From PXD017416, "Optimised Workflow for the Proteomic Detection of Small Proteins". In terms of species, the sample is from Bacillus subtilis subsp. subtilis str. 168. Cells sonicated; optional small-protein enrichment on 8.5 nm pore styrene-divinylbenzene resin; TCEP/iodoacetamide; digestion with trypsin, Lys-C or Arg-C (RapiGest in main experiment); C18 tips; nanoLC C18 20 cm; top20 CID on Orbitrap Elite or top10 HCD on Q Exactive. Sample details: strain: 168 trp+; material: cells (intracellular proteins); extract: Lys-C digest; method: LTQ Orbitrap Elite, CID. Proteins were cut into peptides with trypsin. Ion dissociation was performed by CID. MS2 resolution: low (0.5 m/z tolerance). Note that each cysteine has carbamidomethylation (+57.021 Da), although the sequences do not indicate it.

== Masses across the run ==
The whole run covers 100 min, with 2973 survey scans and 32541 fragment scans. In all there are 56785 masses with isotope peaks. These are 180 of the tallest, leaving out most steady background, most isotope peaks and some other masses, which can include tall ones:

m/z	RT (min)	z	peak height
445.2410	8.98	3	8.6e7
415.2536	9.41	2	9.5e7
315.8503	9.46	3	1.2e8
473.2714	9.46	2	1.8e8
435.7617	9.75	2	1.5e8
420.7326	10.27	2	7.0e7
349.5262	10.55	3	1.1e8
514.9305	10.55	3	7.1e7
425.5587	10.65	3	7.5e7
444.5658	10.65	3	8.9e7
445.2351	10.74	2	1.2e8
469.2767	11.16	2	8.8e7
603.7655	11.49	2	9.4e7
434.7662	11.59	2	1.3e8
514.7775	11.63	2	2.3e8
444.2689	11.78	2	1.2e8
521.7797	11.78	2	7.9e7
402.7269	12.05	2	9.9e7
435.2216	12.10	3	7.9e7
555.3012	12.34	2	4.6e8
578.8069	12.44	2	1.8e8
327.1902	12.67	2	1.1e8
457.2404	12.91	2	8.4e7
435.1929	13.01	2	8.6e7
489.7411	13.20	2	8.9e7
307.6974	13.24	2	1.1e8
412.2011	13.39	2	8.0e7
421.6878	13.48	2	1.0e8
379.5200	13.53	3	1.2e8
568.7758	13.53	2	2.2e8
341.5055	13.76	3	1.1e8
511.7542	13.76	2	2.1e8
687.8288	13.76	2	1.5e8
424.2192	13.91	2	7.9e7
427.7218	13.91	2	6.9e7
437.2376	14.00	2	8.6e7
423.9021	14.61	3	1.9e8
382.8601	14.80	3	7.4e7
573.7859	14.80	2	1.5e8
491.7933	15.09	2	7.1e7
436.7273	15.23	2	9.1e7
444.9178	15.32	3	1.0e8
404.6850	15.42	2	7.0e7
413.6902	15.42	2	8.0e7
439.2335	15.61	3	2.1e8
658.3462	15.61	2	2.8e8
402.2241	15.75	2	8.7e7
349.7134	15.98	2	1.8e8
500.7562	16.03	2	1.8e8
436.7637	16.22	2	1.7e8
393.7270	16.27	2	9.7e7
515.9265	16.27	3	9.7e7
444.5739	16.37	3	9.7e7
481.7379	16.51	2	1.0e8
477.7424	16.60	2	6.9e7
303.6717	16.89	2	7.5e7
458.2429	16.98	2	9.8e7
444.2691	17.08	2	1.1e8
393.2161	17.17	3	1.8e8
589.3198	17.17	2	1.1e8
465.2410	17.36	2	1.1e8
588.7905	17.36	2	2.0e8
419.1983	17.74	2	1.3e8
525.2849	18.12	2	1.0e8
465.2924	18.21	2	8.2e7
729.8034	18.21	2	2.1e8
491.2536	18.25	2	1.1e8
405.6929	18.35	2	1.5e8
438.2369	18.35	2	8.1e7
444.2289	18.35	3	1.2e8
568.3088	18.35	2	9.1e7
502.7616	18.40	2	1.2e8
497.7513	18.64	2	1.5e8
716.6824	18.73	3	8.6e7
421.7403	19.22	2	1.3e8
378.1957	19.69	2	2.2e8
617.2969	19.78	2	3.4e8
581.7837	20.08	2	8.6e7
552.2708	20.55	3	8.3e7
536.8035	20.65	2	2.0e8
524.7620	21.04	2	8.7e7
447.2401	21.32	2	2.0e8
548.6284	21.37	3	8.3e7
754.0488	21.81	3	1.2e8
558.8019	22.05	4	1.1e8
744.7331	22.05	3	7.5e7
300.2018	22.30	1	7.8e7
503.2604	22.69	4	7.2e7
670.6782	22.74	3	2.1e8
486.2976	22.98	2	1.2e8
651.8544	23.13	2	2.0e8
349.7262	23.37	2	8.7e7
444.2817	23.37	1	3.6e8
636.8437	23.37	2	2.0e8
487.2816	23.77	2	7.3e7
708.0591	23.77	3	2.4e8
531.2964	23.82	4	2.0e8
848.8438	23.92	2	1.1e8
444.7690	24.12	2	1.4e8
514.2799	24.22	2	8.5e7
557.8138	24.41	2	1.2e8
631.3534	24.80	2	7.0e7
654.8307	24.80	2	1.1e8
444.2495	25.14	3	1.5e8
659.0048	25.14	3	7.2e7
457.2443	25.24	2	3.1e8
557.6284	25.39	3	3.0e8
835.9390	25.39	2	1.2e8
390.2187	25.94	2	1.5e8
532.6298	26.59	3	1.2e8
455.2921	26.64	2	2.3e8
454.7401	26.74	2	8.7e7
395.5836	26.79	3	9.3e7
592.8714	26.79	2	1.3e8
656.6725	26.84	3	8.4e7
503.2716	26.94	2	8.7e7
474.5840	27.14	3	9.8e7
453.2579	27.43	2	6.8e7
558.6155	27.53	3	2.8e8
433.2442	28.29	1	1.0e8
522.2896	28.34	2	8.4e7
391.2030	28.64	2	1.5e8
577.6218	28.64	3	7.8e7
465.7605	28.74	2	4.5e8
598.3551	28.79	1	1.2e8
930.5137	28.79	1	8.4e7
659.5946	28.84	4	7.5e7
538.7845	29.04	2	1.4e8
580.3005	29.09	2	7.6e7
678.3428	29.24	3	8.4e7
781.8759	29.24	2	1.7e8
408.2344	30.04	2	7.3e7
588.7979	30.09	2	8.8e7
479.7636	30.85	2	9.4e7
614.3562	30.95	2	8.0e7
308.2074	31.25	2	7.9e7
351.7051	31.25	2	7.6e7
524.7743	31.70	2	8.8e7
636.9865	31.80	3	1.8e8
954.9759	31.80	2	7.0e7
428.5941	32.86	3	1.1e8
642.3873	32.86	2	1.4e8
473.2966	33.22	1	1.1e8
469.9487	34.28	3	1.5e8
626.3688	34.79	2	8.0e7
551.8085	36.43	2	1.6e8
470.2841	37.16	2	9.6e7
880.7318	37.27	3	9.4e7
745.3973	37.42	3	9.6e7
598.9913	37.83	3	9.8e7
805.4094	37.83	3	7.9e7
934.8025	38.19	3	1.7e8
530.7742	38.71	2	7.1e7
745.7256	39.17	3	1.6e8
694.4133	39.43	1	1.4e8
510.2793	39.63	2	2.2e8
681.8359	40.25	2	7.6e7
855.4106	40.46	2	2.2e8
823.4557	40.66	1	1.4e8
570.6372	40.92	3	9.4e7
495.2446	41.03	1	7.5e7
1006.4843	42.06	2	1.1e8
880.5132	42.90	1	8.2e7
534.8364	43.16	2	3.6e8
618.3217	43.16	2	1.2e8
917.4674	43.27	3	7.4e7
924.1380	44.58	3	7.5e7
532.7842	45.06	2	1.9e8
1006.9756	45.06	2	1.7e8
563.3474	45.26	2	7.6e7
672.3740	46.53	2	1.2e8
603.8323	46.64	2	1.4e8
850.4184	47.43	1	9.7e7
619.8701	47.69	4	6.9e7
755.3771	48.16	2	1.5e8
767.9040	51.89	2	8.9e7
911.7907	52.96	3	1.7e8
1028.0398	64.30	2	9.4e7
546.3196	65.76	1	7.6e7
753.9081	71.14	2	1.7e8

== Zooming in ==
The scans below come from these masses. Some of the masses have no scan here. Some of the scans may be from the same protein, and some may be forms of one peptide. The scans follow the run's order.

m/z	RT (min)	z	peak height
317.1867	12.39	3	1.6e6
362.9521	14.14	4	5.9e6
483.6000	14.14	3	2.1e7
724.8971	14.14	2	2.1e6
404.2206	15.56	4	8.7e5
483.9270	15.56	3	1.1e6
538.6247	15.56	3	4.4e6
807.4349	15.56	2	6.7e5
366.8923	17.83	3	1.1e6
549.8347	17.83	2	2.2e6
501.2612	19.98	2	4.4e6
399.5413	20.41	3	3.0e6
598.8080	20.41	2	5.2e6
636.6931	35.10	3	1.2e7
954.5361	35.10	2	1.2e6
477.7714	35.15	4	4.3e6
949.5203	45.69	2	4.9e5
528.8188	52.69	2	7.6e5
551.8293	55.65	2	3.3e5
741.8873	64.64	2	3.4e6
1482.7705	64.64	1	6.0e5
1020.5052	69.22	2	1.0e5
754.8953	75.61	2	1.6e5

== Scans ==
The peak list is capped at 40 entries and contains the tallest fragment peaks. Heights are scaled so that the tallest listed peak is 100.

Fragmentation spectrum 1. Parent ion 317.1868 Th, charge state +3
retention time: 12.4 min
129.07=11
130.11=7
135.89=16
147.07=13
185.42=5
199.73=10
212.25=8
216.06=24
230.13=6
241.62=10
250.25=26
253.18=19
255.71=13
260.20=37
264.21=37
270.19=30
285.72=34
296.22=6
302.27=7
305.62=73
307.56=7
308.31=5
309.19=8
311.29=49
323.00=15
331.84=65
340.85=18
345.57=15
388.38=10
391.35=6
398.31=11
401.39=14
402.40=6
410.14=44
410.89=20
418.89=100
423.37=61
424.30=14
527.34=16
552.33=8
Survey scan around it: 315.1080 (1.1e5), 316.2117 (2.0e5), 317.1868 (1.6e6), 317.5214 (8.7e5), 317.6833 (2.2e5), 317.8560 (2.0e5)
Best hit: LRQEYLK, 99%
From: UPF0291 protein YnzC (ynzC, O31818)
Explained peaks:
y(1)	147.07
b(3)++	199.73
y(3)++	212.25
b(2)-NH3	253.18
y(2)	260.20
b(4)++	264.21
b(2)	270.19
parent-H2O+++	311.29
y(5)++	340.85
b(5)++	345.57
b(3)	398.31
y(6)++	418.89
y(3)	423.37
y(3) isotope	424.30
b(4)	527.34
y(4)	552.33

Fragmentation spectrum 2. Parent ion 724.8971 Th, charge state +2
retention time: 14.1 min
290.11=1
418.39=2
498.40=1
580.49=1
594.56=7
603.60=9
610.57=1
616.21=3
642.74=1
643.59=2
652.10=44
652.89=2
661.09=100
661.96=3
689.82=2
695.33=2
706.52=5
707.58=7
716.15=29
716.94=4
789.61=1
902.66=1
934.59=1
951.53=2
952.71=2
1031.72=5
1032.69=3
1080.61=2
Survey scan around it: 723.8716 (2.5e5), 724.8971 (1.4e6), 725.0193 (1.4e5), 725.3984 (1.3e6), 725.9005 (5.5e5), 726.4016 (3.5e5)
Best hit: VIREYQIERDK, 99%
From: Repressor Rok (rok, O34857)
Explained peaks:
b(9)++	594.56
b(10)++	652.10
parent-H2O++	716.15
b(8)	1031.72
b(8) isotope	1032.69

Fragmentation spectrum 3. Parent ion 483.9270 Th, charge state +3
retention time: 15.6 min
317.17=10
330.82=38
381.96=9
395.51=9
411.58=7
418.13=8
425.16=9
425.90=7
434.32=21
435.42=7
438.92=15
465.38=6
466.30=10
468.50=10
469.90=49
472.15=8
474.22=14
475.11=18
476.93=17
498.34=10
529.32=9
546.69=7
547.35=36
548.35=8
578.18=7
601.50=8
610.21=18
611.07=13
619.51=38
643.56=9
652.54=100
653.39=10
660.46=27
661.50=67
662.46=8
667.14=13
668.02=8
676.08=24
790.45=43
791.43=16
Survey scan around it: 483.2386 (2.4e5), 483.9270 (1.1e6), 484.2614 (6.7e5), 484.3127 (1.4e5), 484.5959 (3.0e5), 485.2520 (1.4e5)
Best hit: VIREYQ[Deamidated]IERDK, 98%
From: Repressor Rok (rok, O34857)
Explained peaks:
y(5)++	330.82
y(6)++ or b(6)++	395.51
y(7)++	476.93
b(4)	498.34
y(4)-H2O	529.32
y(4)	547.35
y(4) isotope	548.35
y(9)++	619.51
b(10)-H2O++	643.56
b(10)++	652.54
y(5)	660.46
b(5)	661.50
b(5) isotope	662.46
y(10)++	676.08
b(6)	790.45
b(6) isotope	791.43

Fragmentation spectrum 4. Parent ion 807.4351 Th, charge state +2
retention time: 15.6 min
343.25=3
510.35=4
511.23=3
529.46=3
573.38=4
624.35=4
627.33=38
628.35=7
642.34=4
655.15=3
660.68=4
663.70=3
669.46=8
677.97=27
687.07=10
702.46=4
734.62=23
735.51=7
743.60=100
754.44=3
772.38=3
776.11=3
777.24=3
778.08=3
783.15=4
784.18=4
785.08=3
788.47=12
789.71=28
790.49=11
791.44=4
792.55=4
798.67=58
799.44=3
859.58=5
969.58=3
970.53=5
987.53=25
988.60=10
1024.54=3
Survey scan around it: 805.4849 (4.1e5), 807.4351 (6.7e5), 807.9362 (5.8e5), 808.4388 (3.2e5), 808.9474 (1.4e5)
Best hit: LRELDRNGSPSEIK, 90%
From: Repressor Rok (rok, O34857)
Explained peaks:
y(5)	573.38
b(5)	627.33
b(5) isotope	628.35
y(6)-H2O	642.34
b(12)++	677.97
b(13)++	734.62
parent-H2O++	798.67
y(9)-H2O	969.58
y(9)-NH3	970.53
y(9)	987.53
y(9) isotope	988.60
b(9)-NH3	1024.54

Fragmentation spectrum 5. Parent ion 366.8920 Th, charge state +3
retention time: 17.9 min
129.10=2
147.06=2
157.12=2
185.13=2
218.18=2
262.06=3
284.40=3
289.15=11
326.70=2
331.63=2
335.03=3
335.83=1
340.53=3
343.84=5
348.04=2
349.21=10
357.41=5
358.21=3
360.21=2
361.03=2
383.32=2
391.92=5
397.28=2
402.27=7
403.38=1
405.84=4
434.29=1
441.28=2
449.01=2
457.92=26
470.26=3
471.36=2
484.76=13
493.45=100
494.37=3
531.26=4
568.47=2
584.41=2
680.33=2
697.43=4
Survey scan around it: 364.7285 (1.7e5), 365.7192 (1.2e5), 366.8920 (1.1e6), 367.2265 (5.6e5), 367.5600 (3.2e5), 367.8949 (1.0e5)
Best hit: IARINELAAK, 99%
From: UPF0291 protein YnzC (ynzC, O31818)
Explained peaks:
b(2)	185.13
y(3)	289.15
b(6)++	349.21
y(4)	402.27
y(4) isotope	403.38
b(7)++	405.84
y(8)++	457.92
y(9)-NH3++ or y(9)-H2O++	484.76
y(9)++	493.45
y(5)	531.26
b(6)	697.43

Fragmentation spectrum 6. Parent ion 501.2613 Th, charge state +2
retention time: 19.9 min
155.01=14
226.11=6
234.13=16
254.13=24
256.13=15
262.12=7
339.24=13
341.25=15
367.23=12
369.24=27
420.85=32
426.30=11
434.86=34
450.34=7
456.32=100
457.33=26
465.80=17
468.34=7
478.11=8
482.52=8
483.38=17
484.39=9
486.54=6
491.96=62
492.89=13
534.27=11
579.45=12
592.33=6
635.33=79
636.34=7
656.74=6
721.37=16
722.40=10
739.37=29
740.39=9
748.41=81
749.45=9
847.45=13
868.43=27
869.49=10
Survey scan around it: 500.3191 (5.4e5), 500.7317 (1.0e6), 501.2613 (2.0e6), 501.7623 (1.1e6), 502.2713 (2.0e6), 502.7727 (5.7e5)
Best hit: [Delta:H(2)C(2)]-AGVITEEEK, 70%
From: UPF0291 protein YnzC (ynzC, O31818), if the peptide is right
Explained peaks:
b(2)	155.01
a(3)	226.11
b(3)	254.13
a(4)	339.24
b(4)	367.23
b(5)-H2O	450.34
b(5)	468.34
parent-H2O++	491.96
y(4)	534.27
y(5)	635.33
y(5) isotope	636.34
y(6)	748.41
y(6) isotope	749.45
y(7)	847.45

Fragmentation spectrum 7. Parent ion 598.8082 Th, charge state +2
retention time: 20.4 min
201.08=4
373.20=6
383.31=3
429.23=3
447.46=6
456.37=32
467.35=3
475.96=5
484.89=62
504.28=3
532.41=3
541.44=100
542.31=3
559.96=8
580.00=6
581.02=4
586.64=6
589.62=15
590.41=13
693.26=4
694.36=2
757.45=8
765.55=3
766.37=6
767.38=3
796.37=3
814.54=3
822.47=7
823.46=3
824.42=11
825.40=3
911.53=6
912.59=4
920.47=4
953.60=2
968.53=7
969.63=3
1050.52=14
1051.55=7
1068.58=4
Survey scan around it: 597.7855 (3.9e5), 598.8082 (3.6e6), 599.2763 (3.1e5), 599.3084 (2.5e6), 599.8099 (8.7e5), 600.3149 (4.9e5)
Best hit: DLGPGPRMPEK, 99%
From: Succinate dehydrogenase iron-sulfur subunit (sdhB, P08066)
Explained peaks:
a(2)	201.08
y(3)	373.20
b(4)	383.31
y(8)++	456.37
y(9)++	484.89
y(4)	504.28
y(10)++	541.44
parent-H2O++	589.62
b(7)	693.26
y(6)	757.45
y(7)	814.54
b(8)	824.42
b(8) isotope	825.40
y(8)	911.53
y(8) isotope	912.59
y(9)	968.53
y(9) isotope	969.63
b(10)	1050.52
b(10) isotope	1051.55

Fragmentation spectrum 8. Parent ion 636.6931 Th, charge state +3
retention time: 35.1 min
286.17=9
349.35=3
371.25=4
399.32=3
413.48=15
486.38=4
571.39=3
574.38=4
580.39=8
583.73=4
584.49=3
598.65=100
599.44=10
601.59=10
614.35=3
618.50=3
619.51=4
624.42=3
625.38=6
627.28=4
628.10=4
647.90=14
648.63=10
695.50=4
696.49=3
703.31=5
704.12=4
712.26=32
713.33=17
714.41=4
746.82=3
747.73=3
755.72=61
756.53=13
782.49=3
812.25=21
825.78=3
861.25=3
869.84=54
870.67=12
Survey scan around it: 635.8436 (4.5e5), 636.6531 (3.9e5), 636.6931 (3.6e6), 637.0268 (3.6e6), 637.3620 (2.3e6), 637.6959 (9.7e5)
Best hit: GIDLSQVPTGDPLGRVRK, 90%
From: Dihydrolipoyllysine-residue succinyltransferase component of 2-oxoglutarate dehydrogenase complex (odhB, P16263)
Explained peaks:
b(3)	286.17
b(4)	399.32
y(7)++	413.48
b(5)	486.38
y(16)+++	580.39
y(11)++	598.65
b(6)	614.35
y(13)++	712.26
y(14)++	755.72
y(15)++	812.25
y(16)++	869.84

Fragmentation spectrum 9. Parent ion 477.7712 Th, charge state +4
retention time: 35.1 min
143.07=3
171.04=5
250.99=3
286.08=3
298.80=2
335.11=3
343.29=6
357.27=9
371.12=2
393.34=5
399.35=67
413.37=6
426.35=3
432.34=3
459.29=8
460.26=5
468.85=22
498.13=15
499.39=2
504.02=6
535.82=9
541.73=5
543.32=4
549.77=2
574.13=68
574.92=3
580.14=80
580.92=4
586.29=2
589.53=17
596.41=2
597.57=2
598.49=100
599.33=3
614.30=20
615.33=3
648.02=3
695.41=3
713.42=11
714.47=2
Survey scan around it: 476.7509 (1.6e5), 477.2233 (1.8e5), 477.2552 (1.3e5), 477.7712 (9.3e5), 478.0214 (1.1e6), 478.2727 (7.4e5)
Same neutral mass as scan 8, at another charge and at about the same time. Recurring here: scan 8's b(3), b(6), y(11)++ and y(16)+++.
Best hit: GIDLSQVPTGDPLGRVRK, 99%
From: Dihydrolipoyllysine-residue succinyltransferase component of 2-oxoglutarate dehydrogenase complex (odhB, P16263)
Explained peaks:
a(2)	143.07
b(2)	171.04
b(3)	286.08
b(7)++	357.27
b(4) or y(11)+++	399.35
y(14)-H2O+++	498.13
y(9)++	499.39
y(15)-H2O+++	535.82
y(10)++	549.77
y(16)-H2O+++	574.13
y(16)+++	580.14
y(11)-H2O++	589.53
y(11)++	598.49
b(6)	614.30
b(7)-H2O	695.41
b(7)	713.42
b(7) isotope	714.47

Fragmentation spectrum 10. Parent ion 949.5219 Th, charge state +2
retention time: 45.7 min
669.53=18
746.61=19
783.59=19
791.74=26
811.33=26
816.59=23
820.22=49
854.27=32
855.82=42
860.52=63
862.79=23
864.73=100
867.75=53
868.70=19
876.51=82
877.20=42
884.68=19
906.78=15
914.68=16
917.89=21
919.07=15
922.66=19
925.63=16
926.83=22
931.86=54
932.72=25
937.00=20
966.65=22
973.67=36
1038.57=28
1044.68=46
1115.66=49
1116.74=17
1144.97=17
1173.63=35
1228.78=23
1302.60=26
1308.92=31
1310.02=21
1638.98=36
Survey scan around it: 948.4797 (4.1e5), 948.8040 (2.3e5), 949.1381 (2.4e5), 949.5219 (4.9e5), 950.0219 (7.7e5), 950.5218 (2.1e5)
Best hit: GIPLTTSIAALNRDTNLQ, 99%
From: Succinate dehydrogenase iron-sulfur subunit (sdhB, P08066)
Explained peaks:
y(6)	746.61
b(8)	783.59
b(16)++	820.22
y(7)	860.52
y(16)++	864.73
b(17)++	876.51
b(10)	925.63
y(8)	973.67
b(11)	1038.57
y(9)	1044.68
y(10)	1115.66
y(10) isotope	1116.74
y(11)	1228.78
b(13)	1308.92
b(13) isotope	1310.02
b(16)	1638.98

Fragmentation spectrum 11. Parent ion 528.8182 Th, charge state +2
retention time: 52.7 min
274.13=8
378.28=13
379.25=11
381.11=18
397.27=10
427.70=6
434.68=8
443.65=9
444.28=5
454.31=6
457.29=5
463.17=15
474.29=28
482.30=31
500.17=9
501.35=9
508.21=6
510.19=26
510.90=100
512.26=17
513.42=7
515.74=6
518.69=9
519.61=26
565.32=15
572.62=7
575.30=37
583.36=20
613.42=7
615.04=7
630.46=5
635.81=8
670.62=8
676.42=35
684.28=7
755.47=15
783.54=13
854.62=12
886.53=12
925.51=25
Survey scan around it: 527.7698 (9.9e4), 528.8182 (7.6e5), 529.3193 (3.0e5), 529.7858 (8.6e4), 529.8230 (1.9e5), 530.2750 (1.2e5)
Compared with scan 10, the neutral mass is about 841.41 Da lighter. Shared peaks include scan 10's b(8) and b(10). Moved by the same mass: that scan's y(10) to 274.13 (y(3) here).
Best hit: GIPLTTSIAAL, 99%
From: Succinate dehydrogenase iron-sulfur subunit (sdhB, P08066)
Explained peaks:
y(3)	274.13
b(4)	381.11
a(5)	454.31
y(5)	474.29
b(5)	482.30
b(6)-H2O	565.32
y(6)	575.30
b(6)	583.36
y(7)	676.42
a(8)	755.47
b(8)	783.54
b(9)	854.62
y(9)	886.53
b(10)	925.51

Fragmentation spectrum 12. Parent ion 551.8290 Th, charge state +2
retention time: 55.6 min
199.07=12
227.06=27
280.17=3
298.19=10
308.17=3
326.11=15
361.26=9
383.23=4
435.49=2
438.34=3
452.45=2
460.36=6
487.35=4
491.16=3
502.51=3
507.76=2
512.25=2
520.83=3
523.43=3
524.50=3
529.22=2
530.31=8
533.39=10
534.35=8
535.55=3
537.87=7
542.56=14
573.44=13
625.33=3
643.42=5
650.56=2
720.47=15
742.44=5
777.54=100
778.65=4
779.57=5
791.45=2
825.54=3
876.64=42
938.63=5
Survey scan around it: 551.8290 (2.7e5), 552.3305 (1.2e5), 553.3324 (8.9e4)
Best hit: [Delta:H(2)C(2)]-EAVGFLVTIK, 80%
From: Dihydrolipoyllysine-residue succinyltransferase component of 2-oxoglutarate dehydrogenase complex (odhB, P16263), if the peptide is right
Explained peaks:
a(2)	199.07
b(2)	227.06
a(3)	298.19
b(3)-H2O	308.17
b(3)	326.11
y(3)	361.26
b(4)	383.23
y(4)	460.36
b(5)-H2O	512.25
b(5)	530.31
y(5)	573.44
b(6)-H2O	625.33
b(6)	643.42
y(6)	720.47
b(7)	742.44
y(7)	777.54
y(7) isotope	778.65
b(8)-H2O	825.54
y(8)	876.64
b(9)-H2O	938.63

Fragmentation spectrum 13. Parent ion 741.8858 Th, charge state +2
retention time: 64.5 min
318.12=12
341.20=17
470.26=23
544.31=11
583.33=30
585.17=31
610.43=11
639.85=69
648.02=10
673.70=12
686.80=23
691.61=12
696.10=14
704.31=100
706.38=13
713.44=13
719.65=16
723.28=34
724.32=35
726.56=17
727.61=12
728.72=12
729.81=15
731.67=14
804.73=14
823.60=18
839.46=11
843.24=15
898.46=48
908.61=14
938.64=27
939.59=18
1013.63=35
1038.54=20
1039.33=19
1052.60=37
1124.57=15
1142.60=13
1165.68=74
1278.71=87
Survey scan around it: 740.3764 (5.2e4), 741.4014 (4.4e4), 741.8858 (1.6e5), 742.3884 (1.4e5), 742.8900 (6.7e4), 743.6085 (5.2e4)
Best hit: NLLEDPEQLLLEG, 99%
From: Dihydrolipoyllysine-residue succinyltransferase component of 2-oxoglutarate dehydrogenase complex (odhB, P16263)
Explained peaks:
y(3)	318.12
b(3)	341.20
b(4)	470.26
y(5)	544.31
b(5)	585.17
y(8)	898.46
y(9)	1013.63
b(9)	1052.60
y(10)-H2O	1124.57
y(10)	1142.60
b(10)	1165.68
b(11)	1278.71

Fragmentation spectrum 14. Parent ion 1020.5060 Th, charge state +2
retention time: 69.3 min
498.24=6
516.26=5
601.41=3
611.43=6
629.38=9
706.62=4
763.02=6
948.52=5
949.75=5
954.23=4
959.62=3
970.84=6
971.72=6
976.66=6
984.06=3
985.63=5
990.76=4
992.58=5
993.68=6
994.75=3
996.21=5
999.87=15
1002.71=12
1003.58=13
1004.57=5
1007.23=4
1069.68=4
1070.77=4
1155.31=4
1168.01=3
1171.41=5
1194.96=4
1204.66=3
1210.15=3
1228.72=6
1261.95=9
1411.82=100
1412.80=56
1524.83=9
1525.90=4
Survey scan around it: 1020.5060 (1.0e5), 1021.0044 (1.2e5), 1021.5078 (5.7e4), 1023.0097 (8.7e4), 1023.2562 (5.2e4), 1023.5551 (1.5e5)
Best hit: ESGLEIPNMTTFMQ[Deamidated]SLIK, 50%
From: Repressor Rok (rok, O34857), if the peptide is right
Explained peaks:
b(5)-H2O	498.24
b(5)	516.26
a(6)	601.41
b(6)-H2O	611.43
b(6)	629.38
y(12)++	706.62
y(13)++	763.02
y(9)	1069.68
y(12)	1411.82
y(12) isotope	1412.80
y(13)	1524.83
y(13) isotope	1525.90

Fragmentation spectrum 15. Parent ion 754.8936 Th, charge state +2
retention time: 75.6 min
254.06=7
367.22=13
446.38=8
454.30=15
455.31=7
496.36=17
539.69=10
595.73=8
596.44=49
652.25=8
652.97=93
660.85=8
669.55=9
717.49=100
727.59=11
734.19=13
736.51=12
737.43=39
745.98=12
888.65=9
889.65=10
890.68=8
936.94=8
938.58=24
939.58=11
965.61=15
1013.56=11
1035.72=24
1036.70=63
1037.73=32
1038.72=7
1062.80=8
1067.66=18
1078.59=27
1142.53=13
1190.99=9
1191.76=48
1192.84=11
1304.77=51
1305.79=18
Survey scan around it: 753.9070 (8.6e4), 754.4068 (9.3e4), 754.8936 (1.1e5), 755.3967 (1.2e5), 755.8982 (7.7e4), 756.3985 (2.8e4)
Compared with scan 13, the neutral mass is about 26.02 Da heavier. Shared peaks include scan 13's y(9) and y(10). Moved by the same mass: that scan's b(3) to 367.22, b(4) to 496.36, b(9) to 1078.59, b(10) to 1191.76, b(11) to 1304.77.
Best hit: [Delta:H(2)C(2)]-NLLEDPEQLLLEG, 85%
From: Dihydrolipoyllysine-residue succinyltransferase component of 2-oxoglutarate dehydrogenase complex (odhB, P16263)
Explained peaks:
b(2)	254.06
b(3)	367.22
b(4)	496.36
parent-H2O++	745.98
b(8)	965.61
y(9)	1013.56
b(9)	1078.59
y(10)	1142.53
b(10)	1191.76
b(10) isotope	1192.84
b(11)	1304.77
b(11) isotope	1305.79

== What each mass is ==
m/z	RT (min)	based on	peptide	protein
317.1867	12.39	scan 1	LRQEYLK	ynzC
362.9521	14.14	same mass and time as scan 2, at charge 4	VIREYQIERDK	rok
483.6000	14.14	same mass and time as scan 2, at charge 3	VIREYQIERDK	rok
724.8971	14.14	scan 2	VIREYQIERDK	rok
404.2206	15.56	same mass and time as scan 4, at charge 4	LRELDRNGSPSEIK	rok
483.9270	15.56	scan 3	VIREYQ[Deamidated]IERDK	rok
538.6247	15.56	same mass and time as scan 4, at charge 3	LRELDRNGSPSEIK	rok
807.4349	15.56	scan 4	LRELDRNGSPSEIK	rok
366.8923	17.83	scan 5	IARINELAAK	ynzC
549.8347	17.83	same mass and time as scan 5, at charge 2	IARINELAAK	ynzC
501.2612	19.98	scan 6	[Delta:H(2)C(2)]-AGVITEEEK (uncertain)	ynzC, if the peptide is right
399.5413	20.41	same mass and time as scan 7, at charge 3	DLGPGPRMPEK	sdhB
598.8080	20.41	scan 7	DLGPGPRMPEK	sdhB
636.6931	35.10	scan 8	GIDLSQVPTGDPLGRVRK	odhB
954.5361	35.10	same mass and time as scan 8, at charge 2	GIDLSQVPTGDPLGRVRK	odhB
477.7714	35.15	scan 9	GIDLSQVPTGDPLGRVRK	odhB
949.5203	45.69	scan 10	GIPLTTSIAALNRDTNLQ	sdhB
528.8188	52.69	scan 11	GIPLTTSIAAL	sdhB
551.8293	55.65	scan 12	[Delta:H(2)C(2)]-EAVGFLVTIK (uncertain)	odhB, if the peptide is right
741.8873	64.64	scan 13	NLLEDPEQLLLEG	odhB
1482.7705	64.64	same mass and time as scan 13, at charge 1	NLLEDPEQLLLEG	odhB
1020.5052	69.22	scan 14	ESGLEIPNMTTFMQ[Deamidated]SLIK (uncertain)	rok, if the peptide is right
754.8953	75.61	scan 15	[Delta:H(2)C(2)]-NLLEDPEQLLLEG	odhB

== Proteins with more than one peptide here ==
- Scans 1 and 5: 2 peptides of UPF0291 protein YnzC (ynzC, O31818). These scans cover residues 7-16 and 33-39 of its 77 residues. Scan 6 may belong here too.
- Scans 2, 3 and 4: 2 peptides of Repressor Rok (rok, O34857). These scans cover residues 22-32 and 37-50 of its 191 residues. Scan 14 may belong here too.
- Scans 7, 10 and 11: 3 peptides of Succinate dehydrogenase iron-sulfur subunit (sdhB, P08066). These scans cover residues 134-144 and 225-242 of its 253 residues.
- Scans 8, 9, 13 and 15: 2 peptides of Dihydrolipoyllysine-residue succinyltransferase component of 2-oxoglutarate dehydrogenase complex (odhB, P16263). These scans cover residues 136-153 and 405-417 of its 417 residues. Scan 12 may belong here too.